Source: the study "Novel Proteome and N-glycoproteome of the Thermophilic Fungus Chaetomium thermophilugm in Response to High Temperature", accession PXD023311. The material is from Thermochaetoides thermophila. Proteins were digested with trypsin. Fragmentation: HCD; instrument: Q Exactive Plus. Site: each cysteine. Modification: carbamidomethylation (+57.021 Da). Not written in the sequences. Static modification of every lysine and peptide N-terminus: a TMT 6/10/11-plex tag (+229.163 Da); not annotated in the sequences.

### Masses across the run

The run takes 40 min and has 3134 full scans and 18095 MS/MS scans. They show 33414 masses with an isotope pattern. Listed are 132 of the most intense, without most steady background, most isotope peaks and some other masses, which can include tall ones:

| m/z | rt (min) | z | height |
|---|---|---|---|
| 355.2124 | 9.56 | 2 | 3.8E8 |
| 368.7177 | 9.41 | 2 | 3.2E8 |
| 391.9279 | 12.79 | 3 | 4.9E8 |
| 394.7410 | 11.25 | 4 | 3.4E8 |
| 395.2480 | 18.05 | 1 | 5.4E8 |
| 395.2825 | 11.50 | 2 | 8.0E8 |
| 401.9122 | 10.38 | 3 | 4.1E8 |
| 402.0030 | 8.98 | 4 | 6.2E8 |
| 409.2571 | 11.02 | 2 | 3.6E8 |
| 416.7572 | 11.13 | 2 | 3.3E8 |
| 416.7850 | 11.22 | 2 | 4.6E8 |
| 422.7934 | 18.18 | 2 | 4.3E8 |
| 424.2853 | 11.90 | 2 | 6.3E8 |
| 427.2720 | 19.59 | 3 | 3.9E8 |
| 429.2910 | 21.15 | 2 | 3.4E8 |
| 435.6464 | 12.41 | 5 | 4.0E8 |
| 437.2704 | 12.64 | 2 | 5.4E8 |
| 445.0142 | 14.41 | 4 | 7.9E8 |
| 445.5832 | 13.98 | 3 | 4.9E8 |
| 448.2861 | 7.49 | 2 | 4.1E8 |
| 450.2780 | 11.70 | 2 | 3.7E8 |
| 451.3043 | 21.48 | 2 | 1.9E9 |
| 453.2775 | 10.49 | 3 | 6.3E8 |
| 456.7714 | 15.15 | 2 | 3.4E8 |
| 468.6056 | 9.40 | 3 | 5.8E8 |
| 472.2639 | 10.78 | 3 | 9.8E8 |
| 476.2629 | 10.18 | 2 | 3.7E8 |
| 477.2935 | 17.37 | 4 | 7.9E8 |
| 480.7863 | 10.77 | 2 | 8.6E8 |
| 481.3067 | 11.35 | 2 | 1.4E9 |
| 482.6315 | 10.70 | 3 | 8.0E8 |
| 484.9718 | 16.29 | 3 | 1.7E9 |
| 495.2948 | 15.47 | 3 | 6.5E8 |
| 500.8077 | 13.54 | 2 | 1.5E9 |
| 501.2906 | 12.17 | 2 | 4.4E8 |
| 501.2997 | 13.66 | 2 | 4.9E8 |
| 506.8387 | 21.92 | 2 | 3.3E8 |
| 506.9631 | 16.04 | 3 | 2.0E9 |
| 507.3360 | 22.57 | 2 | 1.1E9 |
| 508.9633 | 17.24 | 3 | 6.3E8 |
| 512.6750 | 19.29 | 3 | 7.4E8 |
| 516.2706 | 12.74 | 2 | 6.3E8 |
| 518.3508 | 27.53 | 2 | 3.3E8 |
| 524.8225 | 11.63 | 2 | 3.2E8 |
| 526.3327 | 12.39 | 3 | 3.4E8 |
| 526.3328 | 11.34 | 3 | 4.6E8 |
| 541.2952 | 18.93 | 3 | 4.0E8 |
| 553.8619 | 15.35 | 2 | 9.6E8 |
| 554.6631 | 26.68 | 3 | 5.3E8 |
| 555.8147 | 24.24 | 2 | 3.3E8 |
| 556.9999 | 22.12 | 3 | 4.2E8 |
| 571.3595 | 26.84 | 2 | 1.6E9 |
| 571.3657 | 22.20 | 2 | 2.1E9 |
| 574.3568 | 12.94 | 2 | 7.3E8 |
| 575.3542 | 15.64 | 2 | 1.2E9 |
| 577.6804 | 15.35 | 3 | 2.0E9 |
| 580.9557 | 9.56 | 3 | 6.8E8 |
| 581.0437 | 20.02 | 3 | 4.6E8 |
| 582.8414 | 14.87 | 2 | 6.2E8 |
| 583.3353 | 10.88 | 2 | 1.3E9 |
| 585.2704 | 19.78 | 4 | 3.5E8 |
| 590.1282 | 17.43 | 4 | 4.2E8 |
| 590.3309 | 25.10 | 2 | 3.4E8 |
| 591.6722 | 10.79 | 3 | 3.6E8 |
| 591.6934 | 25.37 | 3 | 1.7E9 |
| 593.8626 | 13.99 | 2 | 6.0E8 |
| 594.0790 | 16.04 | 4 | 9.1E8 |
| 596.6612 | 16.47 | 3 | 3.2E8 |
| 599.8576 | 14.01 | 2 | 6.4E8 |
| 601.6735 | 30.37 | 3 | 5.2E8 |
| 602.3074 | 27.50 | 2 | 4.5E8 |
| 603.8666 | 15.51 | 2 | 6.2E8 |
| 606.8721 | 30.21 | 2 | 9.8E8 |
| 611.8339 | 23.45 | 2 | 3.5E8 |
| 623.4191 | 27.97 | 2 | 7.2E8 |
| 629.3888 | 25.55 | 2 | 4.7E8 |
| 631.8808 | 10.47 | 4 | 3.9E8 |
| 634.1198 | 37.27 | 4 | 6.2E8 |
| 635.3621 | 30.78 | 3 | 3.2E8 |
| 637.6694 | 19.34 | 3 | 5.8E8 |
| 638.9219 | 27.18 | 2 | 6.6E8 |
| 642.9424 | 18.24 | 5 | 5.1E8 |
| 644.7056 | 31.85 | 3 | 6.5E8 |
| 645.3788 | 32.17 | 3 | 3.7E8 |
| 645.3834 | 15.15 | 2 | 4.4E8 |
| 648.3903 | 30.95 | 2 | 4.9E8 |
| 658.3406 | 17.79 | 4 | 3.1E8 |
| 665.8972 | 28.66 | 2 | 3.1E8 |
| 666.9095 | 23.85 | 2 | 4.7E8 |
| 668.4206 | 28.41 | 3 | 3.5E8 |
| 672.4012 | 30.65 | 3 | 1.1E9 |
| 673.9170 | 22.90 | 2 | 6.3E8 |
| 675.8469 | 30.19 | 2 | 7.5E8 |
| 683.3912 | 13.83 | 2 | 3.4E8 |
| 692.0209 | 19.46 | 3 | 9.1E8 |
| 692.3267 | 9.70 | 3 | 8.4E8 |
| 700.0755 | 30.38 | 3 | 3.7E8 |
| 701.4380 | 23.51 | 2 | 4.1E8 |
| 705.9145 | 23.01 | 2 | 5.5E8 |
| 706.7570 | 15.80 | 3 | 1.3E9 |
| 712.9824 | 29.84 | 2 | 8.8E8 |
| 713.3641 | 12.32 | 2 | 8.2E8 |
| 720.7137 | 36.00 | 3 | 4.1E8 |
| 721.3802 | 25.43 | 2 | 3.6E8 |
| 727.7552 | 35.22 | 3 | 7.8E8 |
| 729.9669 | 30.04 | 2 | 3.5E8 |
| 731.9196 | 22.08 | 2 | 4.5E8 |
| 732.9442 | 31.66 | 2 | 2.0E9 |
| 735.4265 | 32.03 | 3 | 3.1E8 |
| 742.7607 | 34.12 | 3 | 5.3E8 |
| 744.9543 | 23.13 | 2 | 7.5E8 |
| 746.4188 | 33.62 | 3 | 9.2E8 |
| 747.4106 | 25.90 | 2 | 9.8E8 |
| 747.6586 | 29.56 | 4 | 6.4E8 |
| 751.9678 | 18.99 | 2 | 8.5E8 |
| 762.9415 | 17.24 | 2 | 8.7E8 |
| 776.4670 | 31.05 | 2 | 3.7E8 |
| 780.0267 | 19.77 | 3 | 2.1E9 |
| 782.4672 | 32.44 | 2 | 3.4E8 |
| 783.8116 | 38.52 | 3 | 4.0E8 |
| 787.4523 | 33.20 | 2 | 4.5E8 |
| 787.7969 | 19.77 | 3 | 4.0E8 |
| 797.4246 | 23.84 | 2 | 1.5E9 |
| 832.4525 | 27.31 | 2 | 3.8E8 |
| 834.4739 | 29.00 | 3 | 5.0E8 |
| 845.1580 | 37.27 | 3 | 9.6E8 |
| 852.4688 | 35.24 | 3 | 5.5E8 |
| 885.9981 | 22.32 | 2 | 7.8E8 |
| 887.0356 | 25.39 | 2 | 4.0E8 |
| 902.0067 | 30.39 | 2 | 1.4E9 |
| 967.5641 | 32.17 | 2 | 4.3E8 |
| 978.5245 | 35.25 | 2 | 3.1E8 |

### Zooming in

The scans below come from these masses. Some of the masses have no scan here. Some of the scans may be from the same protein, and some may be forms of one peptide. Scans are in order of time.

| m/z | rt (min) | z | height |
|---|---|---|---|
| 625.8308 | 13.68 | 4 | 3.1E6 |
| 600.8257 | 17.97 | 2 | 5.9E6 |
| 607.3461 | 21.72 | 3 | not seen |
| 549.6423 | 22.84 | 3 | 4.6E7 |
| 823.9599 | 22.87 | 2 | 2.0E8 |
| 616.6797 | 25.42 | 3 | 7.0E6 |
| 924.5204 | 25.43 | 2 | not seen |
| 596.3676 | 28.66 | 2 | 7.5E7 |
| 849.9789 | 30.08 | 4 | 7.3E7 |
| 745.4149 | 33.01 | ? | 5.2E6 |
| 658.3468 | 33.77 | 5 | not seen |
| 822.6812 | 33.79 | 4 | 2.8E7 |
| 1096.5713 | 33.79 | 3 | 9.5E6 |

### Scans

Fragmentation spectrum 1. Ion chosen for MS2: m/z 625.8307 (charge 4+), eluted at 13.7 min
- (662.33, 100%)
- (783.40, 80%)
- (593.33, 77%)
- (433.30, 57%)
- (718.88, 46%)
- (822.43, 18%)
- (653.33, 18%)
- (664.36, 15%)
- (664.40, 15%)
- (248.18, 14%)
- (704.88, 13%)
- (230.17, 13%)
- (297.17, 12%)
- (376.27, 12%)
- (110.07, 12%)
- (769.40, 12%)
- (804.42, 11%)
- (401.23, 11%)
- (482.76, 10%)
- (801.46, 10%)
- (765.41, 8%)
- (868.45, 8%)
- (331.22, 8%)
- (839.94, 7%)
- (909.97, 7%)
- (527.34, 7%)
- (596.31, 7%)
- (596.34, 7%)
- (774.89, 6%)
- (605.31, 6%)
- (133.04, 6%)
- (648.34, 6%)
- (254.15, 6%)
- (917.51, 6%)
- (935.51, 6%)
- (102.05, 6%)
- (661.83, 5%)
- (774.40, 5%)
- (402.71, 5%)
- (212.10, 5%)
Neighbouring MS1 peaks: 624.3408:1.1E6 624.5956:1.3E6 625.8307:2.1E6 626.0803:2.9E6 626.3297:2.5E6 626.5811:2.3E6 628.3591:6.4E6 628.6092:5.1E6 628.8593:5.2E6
Proposed sequence: TPVHHYSGTNIELGTACGK 0.99
From: 60S ribosomal protein l30-like protein (CTHT_0063820, G0SEI0, Chaetomium thermophilum)
Peak labels:
- (662.33, 100%) b10^2
- (783.40, 80%) b12^2
- (593.33, 77%) y3
- (433.30, 57%) y2
- (718.88, 46%) b11^2
- (822.43, 18%) y6
- (653.33, 18%) b10-18^2
- (664.36, 15%) y4
- (664.40, 15%) b4
- (248.18, 14%) ?
- (704.88, 13%) ?
- (230.17, 13%) tag ion
- (297.17, 12%) y3^2
- (376.27, 12%) y1
- (110.07, 12%) imm(H)
- (769.40, 12%) ?
- (804.42, 11%) y6-18
- (401.23, 11%) b5^2
- (482.76, 10%) b6^2
- (801.46, 10%) b5
- (765.41, 8%) y5
- (868.45, 8%) b14^2
- (331.22, 8%) b1
- (839.94, 7%) b13^2
- (909.97, 7%) b15-18^2
- (527.34, 7%) b3
- (596.31, 7%) b9-18^2
- (596.34, 7%) ?
- (774.89, 6%) b12-17^2
- (605.31, 6%) b9^2
- (133.04, 6%) imm(C(cam))
- (648.34, 6%) ?
- (254.15, 6%) ?
- (917.51, 6%) y7-18
- (935.51, 6%) y7
- (102.05, 6%) imm(E)
- (661.83, 5%) ?
- (774.40, 5%) b12-18^2
- (402.71, 5%) y6-18^2
- (212.10, 5%) ?

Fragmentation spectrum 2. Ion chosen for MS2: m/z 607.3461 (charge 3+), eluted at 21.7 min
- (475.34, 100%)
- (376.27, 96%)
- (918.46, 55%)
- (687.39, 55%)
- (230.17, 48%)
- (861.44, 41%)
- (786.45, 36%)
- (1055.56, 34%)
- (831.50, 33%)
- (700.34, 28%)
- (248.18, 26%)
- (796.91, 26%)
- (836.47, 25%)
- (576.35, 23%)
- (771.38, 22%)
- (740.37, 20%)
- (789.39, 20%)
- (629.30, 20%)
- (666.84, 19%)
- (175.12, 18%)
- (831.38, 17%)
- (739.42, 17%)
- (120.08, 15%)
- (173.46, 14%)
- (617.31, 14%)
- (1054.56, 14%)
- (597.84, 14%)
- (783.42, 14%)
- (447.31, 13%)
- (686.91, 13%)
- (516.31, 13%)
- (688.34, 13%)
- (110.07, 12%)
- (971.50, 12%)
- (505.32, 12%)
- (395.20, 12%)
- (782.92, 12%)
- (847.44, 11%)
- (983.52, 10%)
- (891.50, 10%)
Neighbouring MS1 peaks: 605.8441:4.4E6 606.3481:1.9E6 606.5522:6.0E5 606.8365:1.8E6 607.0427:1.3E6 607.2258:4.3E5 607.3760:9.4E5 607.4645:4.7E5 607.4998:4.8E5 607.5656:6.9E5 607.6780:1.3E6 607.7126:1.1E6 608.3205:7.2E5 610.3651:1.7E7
Proposed sequence: ITGADVPTPYAQ(+0.98)K 0.99
From: Pyruvate dehydrogenase E1 component subunit beta, mitochondrial (CTHT_0006350, G0RYE0, Chaetomium thermophilum)
Peak labels:
- (475.34, 100%) ?
- (376.27, 96%) y1
- (918.46, 55%) ?
- (687.39, 55%) b5
- (230.17, 48%) tag ion
- (861.44, 41%) ?
- (786.45, 36%) b6
- (1055.56, 34%) ?
- (831.50, 33%) ?
- (700.34, 28%) ?
- (248.18, 26%) ?
- (796.91, 26%) ?
- (836.47, 25%) y5
- (576.35, 23%) y3
- (771.38, 22%) ?
- (740.37, 20%) ?
- (789.39, 20%) ?
- (629.30, 20%) ?
- (666.84, 19%) ?
- (175.12, 18%) ?
- (831.38, 17%) ?
- (739.42, 17%) y4
- (120.08, 15%) ?
- (173.46, 14%) ?
- (617.31, 14%) ?
- (1054.56, 14%) ?
- (597.84, 14%) ?
- (783.42, 14%) ?
- (447.31, 13%) ?
- (686.91, 13%) ?
- (516.31, 13%) ?
- (688.34, 13%) ?
- (110.07, 12%) ?
- (971.50, 12%) ?
- (505.32, 12%) y2
- (395.20, 12%) ?
- (782.92, 12%) ?
- (847.44, 11%) ?
- (983.52, 10%) ?
- (891.50, 10%) ?

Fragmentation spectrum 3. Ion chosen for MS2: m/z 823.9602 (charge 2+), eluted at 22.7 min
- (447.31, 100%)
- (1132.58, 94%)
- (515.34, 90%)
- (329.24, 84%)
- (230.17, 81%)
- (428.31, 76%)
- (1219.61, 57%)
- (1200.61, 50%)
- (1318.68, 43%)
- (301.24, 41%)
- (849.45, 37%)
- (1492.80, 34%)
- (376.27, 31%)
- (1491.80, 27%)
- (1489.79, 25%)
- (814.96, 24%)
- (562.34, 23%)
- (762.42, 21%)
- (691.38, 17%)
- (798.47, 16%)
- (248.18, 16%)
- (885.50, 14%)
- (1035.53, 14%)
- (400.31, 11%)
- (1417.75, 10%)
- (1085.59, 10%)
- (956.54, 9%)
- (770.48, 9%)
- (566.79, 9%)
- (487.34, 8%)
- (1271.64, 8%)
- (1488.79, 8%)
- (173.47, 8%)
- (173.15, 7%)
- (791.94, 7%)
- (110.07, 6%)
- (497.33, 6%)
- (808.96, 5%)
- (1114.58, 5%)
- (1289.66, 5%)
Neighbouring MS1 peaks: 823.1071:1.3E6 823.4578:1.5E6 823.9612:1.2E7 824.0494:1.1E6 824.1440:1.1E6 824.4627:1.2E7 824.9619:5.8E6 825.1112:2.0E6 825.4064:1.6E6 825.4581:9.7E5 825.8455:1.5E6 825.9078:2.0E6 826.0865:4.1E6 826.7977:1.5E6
Proposed sequence: VVSPWSAEDAK 0.99
From: Pyruvate dehydrogenase E1 component subunit beta, mitochondrial (CTHT_0006350, G0RYE0, Chaetomium thermophilum)
Peak labels:
- (447.31, 100%) y2
- (1132.58, 94%) y8
- (515.34, 90%) b3
- (329.24, 84%) b1
- (230.17, 81%) tag ion
- (428.31, 76%) b2
- (1219.61, 57%) y9
- (1200.61, 50%) b9
- (1318.68, 43%) y10
- (301.24, 41%) a1
- (849.45, 37%) y6
- (1492.80, 34%) ?
- (376.27, 31%) y1
- (1491.80, 27%) ?
- (1489.79, 25%) ?
- (814.96, 24%) p-18^2
- (562.34, 23%) y3
- (762.42, 21%) y5
- (691.38, 17%) y4
- (798.47, 16%) b5
- (248.18, 16%) ?
- (885.50, 14%) b6
- (1035.53, 14%) y7
- (400.31, 11%) a2
- (1417.75, 10%) ?
- (1085.59, 10%) b8
- (956.54, 9%) b7
- (770.48, 9%) a5
- (566.79, 9%) y8^2
- (487.34, 8%) a3
- (1271.64, 8%) b10
- (1488.79, 8%) ?
- (173.47, 8%) ?
- (173.15, 7%) ?
- (791.94, 7%) ?
- (110.07, 6%) ?
- (497.33, 6%) b3-18
- (808.96, 5%) ?
- (1114.58, 5%) y8-18
- (1289.66, 5%) ?

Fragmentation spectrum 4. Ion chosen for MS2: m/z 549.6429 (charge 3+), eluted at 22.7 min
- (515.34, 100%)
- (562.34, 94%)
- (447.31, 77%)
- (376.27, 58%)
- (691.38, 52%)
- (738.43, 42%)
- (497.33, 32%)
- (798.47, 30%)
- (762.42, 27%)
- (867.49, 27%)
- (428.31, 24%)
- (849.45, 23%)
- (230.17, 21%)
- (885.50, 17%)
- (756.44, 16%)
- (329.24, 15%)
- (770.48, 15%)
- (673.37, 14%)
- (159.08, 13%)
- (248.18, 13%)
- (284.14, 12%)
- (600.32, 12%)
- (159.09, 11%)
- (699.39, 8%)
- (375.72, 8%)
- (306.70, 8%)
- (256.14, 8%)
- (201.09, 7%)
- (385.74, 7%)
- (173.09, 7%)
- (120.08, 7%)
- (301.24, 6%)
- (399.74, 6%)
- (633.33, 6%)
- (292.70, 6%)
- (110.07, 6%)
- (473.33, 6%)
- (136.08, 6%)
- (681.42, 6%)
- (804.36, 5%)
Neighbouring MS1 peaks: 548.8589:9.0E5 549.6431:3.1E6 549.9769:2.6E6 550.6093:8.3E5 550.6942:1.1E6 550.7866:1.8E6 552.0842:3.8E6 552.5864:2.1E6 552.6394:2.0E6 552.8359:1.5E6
The same neutral mass as scan 3, at another charge and at about the same time. Shared peaks include that scan's b5, b6, y1, y2, y3, y4, y5 and y6.
Proposed sequence: VVSPWSAEDAK 0.99
From: Pyruvate dehydrogenase E1 component subunit beta, mitochondrial (CTHT_0006350, G0RYE0, Chaetomium thermophilum)
Peak labels:
- (515.34, 100%) b3
- (562.34, 94%) y3
- (447.31, 77%) y2
- (376.27, 58%) y1
- (691.38, 52%) y4
- (738.43, 42%) ?
- (497.33, 32%) b3-18
- (798.47, 30%) b5
- (762.42, 27%) y5
- (867.49, 27%) b6-18
- (428.31, 24%) b2
- (849.45, 23%) y6
- (230.17, 21%) tag ion
- (885.50, 17%) b6
- (756.44, 16%) ?
- (329.24, 15%) b1
- (770.48, 15%) a5
- (673.37, 14%) y4-18
- (159.08, 13%) int(SA)
- (248.18, 13%) ?
- (284.14, 12%) int(PW)
- (600.32, 12%) ?
- (159.09, 11%) imm(W)
- (699.39, 8%) ?
- (375.72, 8%) ?
- (306.70, 8%) ?
- (256.14, 8%) int(PW-28)
- (201.09, 7%) int(AE)
- (385.74, 7%) ?
- (173.09, 7%) int(AE-28)
- (120.08, 7%) ?
- (301.24, 6%) a1
- (399.74, 6%) ?
- (633.33, 6%) ?
- (292.70, 6%) ?
- (110.07, 6%) ?
- (473.33, 6%) ?
- (136.08, 6%) ?
- (681.42, 6%) ?
- (804.36, 5%) ?

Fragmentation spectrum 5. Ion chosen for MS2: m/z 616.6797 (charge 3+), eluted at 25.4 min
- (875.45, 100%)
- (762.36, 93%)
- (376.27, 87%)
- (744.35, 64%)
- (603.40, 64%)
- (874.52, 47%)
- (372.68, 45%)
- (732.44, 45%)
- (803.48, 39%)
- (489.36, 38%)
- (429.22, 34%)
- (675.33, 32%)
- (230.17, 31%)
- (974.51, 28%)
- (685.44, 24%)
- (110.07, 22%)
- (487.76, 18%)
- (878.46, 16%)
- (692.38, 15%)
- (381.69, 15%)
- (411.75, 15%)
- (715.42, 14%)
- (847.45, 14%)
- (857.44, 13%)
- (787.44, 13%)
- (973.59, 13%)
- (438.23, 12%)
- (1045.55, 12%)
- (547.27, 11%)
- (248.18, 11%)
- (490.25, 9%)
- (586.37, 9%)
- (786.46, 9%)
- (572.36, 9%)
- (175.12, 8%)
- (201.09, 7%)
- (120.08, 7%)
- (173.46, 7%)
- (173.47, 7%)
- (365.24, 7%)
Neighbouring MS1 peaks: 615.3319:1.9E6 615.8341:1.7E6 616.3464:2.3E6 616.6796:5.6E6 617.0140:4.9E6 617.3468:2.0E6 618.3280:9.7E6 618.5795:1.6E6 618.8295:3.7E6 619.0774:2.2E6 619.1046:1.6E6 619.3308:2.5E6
Proposed sequence: unidentified

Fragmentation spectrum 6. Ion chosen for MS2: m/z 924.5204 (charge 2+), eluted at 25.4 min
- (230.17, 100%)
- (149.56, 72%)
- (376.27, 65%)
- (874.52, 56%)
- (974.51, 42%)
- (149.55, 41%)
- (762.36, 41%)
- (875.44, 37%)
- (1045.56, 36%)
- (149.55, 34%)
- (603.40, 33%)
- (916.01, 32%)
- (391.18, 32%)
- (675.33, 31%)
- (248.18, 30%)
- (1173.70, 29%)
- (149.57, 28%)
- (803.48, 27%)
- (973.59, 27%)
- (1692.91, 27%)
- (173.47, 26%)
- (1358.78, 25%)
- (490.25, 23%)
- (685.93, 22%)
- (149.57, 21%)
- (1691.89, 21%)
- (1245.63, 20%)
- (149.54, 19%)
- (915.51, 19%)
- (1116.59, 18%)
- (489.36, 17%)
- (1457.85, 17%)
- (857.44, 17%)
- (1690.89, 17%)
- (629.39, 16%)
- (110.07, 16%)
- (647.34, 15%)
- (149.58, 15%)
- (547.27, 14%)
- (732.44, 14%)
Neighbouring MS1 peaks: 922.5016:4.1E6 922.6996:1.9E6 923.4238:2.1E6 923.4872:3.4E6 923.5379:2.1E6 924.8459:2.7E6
Proposed sequence: none found

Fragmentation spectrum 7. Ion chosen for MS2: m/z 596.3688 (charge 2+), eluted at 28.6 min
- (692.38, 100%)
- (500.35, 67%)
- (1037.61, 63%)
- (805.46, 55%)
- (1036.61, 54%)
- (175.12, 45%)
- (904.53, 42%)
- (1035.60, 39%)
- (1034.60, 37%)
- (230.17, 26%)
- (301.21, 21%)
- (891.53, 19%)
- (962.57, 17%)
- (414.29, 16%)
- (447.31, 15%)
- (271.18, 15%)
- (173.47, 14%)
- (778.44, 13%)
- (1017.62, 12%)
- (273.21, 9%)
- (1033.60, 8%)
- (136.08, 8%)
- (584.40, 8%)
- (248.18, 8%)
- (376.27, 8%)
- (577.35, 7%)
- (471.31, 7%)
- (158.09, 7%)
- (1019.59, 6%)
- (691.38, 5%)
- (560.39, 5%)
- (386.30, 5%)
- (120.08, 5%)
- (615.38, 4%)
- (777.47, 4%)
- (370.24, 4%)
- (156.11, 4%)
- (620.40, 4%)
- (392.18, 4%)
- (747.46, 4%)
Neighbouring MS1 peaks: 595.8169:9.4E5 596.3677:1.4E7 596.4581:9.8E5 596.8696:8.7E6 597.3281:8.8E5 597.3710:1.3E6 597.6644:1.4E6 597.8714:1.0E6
Proposed sequence: AIYDIVLR 0.99
From: Xaa-Pro aminopeptidase (CTHT_0021370, G0S3I4, Chaetomium thermophilum)
Peak labels:
- (692.38, 100%) b4
- (500.35, 67%) y4
- (1037.61, 63%) ?
- (805.46, 55%) b5
- (1036.61, 54%) ?
- (175.12, 45%) y1
- (904.53, 42%) b6
- (1035.60, 39%) ?
- (1034.60, 37%) ?
- (230.17, 26%) tag ion
- (301.21, 21%) b1
- (891.53, 19%) y7
- (962.57, 17%) ?
- (414.29, 16%) b2
- (447.31, 15%) ?
- (271.18, 15%) y2-17
- (173.47, 14%) ?
- (778.44, 13%) y6
- (1017.62, 12%) b7
- (273.21, 9%) a1
- (1033.60, 8%) ?
- (136.08, 8%) imm(Y)
- (584.40, 8%) ?
- (248.18, 8%) ?
- (376.27, 8%) ?
- (577.35, 7%) b3
- (471.31, 7%) ?
- (158.09, 7%) y1-17
- (1019.59, 6%) ?
- (691.38, 5%) ?
- (560.39, 5%) ?
- (386.30, 5%) a2
- (120.08, 5%) ?
- (615.38, 4%) y5
- (777.47, 4%) a5
- (370.24, 4%) y3-17
- (156.11, 4%) ?
- (620.40, 4%) ?
- (392.18, 4%) int(IYD)
- (747.46, 4%) ?

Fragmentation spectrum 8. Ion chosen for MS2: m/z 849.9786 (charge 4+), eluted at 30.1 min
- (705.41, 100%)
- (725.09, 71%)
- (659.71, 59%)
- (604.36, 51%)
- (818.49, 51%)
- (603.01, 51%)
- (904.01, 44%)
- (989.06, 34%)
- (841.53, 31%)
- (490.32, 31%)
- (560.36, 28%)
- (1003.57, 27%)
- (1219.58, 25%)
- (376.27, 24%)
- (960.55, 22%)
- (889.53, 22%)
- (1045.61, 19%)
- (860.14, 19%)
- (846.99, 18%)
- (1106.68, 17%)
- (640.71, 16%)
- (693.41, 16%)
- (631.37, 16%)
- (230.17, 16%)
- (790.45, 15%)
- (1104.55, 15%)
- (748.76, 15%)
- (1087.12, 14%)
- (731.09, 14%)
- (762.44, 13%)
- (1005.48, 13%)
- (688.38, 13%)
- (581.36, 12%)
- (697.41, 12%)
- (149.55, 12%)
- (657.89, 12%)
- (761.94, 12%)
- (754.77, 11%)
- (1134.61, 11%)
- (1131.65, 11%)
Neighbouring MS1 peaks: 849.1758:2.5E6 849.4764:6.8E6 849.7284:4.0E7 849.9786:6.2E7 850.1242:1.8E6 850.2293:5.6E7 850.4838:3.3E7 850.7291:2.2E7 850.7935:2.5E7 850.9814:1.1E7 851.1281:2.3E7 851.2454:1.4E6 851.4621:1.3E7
Proposed sequence: TIHILAIDHAAHGLNIGLTAMNALTNNK with an M+1 precursor 0.99
From: Uncharacterized protein (CTHT_0068470, G0SH28, Chaetomium thermophilum)
Peak labels:
- (705.41, 100%) y4
- (725.09, 71%) ?
- (659.71, 59%) b17^3
- (604.36, 51%) y3
- (818.49, 51%) y5
- (603.01, 51%) b15^3
- (904.01, 44%) b15^2
- (989.06, 34%) b17^2
- (841.53, 31%) ?
- (490.32, 31%) y2
- (560.36, 28%) ?
- (1003.57, 27%) y7
- (1219.58, 25%) ?
- (376.27, 24%) y1
- (960.55, 22%) b16^2
- (889.53, 22%) y6
- (1045.61, 19%) b18^2
- (860.14, 19%) b23^3
- (846.99, 18%) b14^2
- (1106.68, 17%) b8
- (640.71, 16%) b16^3
- (693.41, 16%) b11^2
- (631.37, 16%) ?
- (230.17, 16%) tag ion
- (790.45, 15%) b13^2
- (1104.55, 15%) ?
- (748.76, 15%) ?
- (1087.12, 14%) b19-18^2
- (731.09, 14%) b19^3
- (762.44, 13%) b12^2 iso1
- (1005.48, 13%) ?
- (688.38, 13%) y4-17
- (581.36, 12%) b3
- (697.41, 12%) b18^3
- (149.55, 12%) ?
- (657.89, 12%) b10^2
- (761.94, 12%) b12^2
- (754.77, 11%) b20^3
- (1134.61, 11%) y8
- (1131.65, 11%) b20^2

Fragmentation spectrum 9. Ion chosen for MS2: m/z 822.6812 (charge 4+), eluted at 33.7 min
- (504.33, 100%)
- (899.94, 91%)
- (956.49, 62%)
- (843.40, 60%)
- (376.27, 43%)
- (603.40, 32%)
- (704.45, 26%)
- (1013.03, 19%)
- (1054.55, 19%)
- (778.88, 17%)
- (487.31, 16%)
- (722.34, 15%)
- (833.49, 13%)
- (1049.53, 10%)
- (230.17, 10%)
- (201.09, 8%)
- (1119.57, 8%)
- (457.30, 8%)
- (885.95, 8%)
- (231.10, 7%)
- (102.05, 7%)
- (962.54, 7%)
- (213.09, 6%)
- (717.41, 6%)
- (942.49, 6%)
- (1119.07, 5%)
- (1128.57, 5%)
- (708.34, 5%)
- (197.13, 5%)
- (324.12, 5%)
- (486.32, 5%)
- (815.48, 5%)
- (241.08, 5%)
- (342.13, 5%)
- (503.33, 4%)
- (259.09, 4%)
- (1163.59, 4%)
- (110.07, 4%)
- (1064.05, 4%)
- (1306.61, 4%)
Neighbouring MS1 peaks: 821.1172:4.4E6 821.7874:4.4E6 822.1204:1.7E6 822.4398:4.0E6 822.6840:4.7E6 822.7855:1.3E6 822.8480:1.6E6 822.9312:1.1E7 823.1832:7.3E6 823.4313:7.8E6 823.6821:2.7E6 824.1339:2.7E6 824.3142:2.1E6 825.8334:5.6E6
Proposed sequence: INPYMSNPCHIELILTEAEETVQK 0.99
From: Large ribosomal subunit protein uL22 (CTHT_0067970, G0SGY1, Chaetomium thermophilum)
Peak labels:
- (504.33, 100%) y2
- (899.94, 91%) b13^2
- (956.49, 62%) b14^2
- (843.40, 60%) b12^2
- (376.27, 43%) y1
- (603.40, 32%) y3
- (704.45, 26%) y4
- (1013.03, 19%) b15^2
- (1054.55, 19%) b16-18^2
- (778.88, 17%) b11^2
- (487.31, 16%) y2-17
- (722.34, 15%) b10^2
- (833.49, 13%) y5
- (1049.53, 10%) b7
- (230.17, 10%) tag ion
- (201.09, 8%) int(EA)
- (1119.57, 8%) b17-17^2
- (457.30, 8%) b2
- (885.95, 8%) ?
- (231.10, 7%) int(TE)
- (102.05, 7%) imm(E)
- (962.54, 7%) y6
- (213.09, 6%) int(TE-18)
- (717.41, 6%) b4
- (942.49, 6%) ?
- (1119.07, 5%) b17-18^2
- (1128.57, 5%) b8-18
- (708.34, 5%) ?
- (197.13, 5%) ?
- (324.12, 5%) ?
- (486.32, 5%) y2-18
- (815.48, 5%) y5-18
- (241.08, 5%) int(EE-18)
- (342.13, 5%) ?
- (503.33, 4%) ?
- (259.09, 4%) int(EE)
- (1163.59, 4%) b18^2
- (110.07, 4%) imm(H)
- (1064.05, 4%) ?
- (1306.61, 4%) b9

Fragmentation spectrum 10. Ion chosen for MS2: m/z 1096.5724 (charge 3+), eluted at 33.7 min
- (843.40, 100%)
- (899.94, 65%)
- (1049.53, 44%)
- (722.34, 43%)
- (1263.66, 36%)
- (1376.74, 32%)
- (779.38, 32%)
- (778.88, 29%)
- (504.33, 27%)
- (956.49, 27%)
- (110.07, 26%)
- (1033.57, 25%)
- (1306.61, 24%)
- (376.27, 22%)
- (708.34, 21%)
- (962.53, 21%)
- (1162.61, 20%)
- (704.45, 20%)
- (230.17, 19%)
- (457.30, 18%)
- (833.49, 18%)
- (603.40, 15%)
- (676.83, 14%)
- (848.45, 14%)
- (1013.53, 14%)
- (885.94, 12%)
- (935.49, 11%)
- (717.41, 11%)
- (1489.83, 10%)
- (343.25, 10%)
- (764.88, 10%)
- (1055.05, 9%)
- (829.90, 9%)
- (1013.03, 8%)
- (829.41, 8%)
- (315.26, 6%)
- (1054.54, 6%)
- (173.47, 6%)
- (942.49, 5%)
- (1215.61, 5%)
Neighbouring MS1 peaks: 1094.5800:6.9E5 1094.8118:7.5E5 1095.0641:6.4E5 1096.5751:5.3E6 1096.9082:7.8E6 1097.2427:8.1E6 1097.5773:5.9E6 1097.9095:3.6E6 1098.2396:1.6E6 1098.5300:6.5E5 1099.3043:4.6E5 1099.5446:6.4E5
Same neutral mass as scan 9, in a different charge state and at about the same time. Recurring here: that scan's b14^2, b15^2, y1, y2, y3, y4, y5 and y6.
Proposed sequence: INPYMSNPCHIELILTEAEETVQK 0.99
From: Large ribosomal subunit protein uL22 (CTHT_0067970, G0SGY1, Chaetomium thermophilum)
Peak labels:
- (843.40, 100%) b12^2
- (899.94, 65%) b13^2
- (1049.53, 44%) b7
- (722.34, 43%) b10^2
- (1263.66, 36%) y9
- (1376.74, 32%) y10
- (779.38, 32%) b11^2 iso1
- (778.88, 29%) b11^2
- (504.33, 27%) y2
- (956.49, 27%) b14^2
- (110.07, 26%) imm(H)
- (1033.57, 25%) y7
- (1306.61, 24%) b9
- (376.27, 22%) y1
- (708.34, 21%) ?
- (962.53, 21%) y6
- (1162.61, 20%) y8
- (704.45, 20%) y4
- (230.17, 19%) tag ion
- (457.30, 18%) b2
- (833.49, 18%) y5
- (603.40, 15%) y3
- (676.83, 14%) ?
- (848.45, 14%) b5
- (1013.53, 14%) b15^2 iso1
- (885.94, 12%) ?
- (935.49, 11%) b6
- (717.41, 11%) b4
- (1489.83, 10%) y11
- (343.25, 10%) b1
- (764.88, 10%) ?
- (1055.05, 9%) b16-17^2
- (829.90, 9%) ?
- (1013.03, 8%) b15^2
- (829.41, 8%) ?
- (315.26, 6%) a1
- (1054.54, 6%) b16-18^2
- (173.47, 6%) ?
- (942.49, 5%) ?
- (1215.61, 5%) ?

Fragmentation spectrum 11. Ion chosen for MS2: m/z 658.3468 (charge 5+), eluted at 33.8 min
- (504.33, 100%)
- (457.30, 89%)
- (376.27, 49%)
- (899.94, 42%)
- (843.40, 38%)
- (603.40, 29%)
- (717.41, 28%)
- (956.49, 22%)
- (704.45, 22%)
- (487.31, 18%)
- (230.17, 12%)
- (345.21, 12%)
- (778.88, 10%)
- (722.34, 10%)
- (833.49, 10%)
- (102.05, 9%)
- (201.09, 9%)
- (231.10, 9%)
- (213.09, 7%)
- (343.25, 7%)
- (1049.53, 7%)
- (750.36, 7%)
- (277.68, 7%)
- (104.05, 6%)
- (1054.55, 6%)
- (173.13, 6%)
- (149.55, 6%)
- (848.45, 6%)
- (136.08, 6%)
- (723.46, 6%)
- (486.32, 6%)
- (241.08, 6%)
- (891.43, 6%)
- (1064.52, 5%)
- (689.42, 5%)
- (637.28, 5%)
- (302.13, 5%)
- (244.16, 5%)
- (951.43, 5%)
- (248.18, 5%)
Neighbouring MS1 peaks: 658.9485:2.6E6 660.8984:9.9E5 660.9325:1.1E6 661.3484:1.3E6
The same neutral mass as scan 9, in a different charge state and at about the same time. Recurring here: that scan's b12^2, b13^2, b14^2, y1, y2, y3, y4 and y5.
Proposed sequence: INPYMSNPCHIELILTEAEETVQK 0.99
From: Large ribosomal subunit protein uL22 (CTHT_0067970, G0SGY1, Chaetomium thermophilum)
Peak labels:
- (504.33, 100%) y2
- (457.30, 89%) b2
- (376.27, 49%) y1
- (899.94, 42%) b13^2
- (843.40, 38%) b12^2
- (603.40, 29%) y3
- (717.41, 28%) b4
- (956.49, 22%) b14^2
- (704.45, 22%) y4
- (487.31, 18%) y2-17
- (230.17, 12%) tag ion
- (345.21, 12%) ?
- (778.88, 10%) b11^2
- (722.34, 10%) b10^2
- (833.49, 10%) y5
- (102.05, 9%) imm(E)
- (201.09, 9%) int(EA)
- (231.10, 9%) int(TE)
- (213.09, 7%) int(TE-18)
- (343.25, 7%) b1
- (1049.53, 7%) b7
- (750.36, 7%) int(PCHIEL)
- (277.68, 7%) ?
- (104.05, 6%) imm(M)
- (1054.55, 6%) b16-18^2
- (173.13, 6%) ?
- (149.55, 6%) ?
- (848.45, 6%) b5
- (136.08, 6%) imm(Y)
- (723.46, 6%) ?
- (486.32, 6%) y2-18
- (241.08, 6%) ?
- (891.43, 6%) b13-17^2
- (1064.52, 5%) ?
- (689.42, 5%) a4
- (637.28, 5%) int(PCHIE)
- (302.13, 5%) int(TEA)
- (244.16, 5%) y2-17^2
- (951.43, 5%) ?
- (248.18, 5%) ?

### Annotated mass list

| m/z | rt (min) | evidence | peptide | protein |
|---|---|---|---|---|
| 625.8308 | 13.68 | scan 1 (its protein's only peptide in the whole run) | TPVHHYSGTNIELGTACGK | 60S ribosomal protein l30-like protein (G0SEI0) (rests on one peptide) |
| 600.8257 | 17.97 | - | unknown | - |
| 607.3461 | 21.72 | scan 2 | ITGADVPTPYAQ(+0.98)K | CTHT_0006350 |
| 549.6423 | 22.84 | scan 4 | VVSPWSAEDAK | CTHT_0006350 |
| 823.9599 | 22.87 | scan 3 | VVSPWSAEDAK | CTHT_0006350 |
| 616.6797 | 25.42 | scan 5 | unknown | - |
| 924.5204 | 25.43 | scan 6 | unknown | - |
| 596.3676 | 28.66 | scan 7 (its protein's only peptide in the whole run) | AIYDIVLR | Xaa-Pro aminopeptidase (G0S3I4) (rests on one peptide) |
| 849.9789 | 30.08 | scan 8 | TIHILAIDHAAHGLNIGLTAMNALTNNK with an M+1 precursor | Uncharacterized protein (G0SH28) |
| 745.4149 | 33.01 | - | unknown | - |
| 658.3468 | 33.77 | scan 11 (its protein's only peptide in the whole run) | INPYMSNPCHIELILTEAEETVQK | Large ribosomal subunit protein uL22 (G0SGY1) (rests on one peptide) |
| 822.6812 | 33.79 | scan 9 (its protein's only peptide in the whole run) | INPYMSNPCHIELILTEAEETVQK | Large ribosomal subunit protein uL22 (G0SGY1) (rests on one peptide) |
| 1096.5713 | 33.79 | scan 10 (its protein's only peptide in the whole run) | INPYMSNPCHIELILTEAEETVQK | Large ribosomal subunit protein uL22 (G0SGY1) (rests on one peptide) |

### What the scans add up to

- Scans 2, 3 and 4: 2 peptides of Pyruvate dehydrogenase E1 component subunit beta, mitochondrial (CTHT_0006350, G0RYE0, Chaetomium thermophilum). These scans cover residues 197-207 and 348-360 of its 382 residues.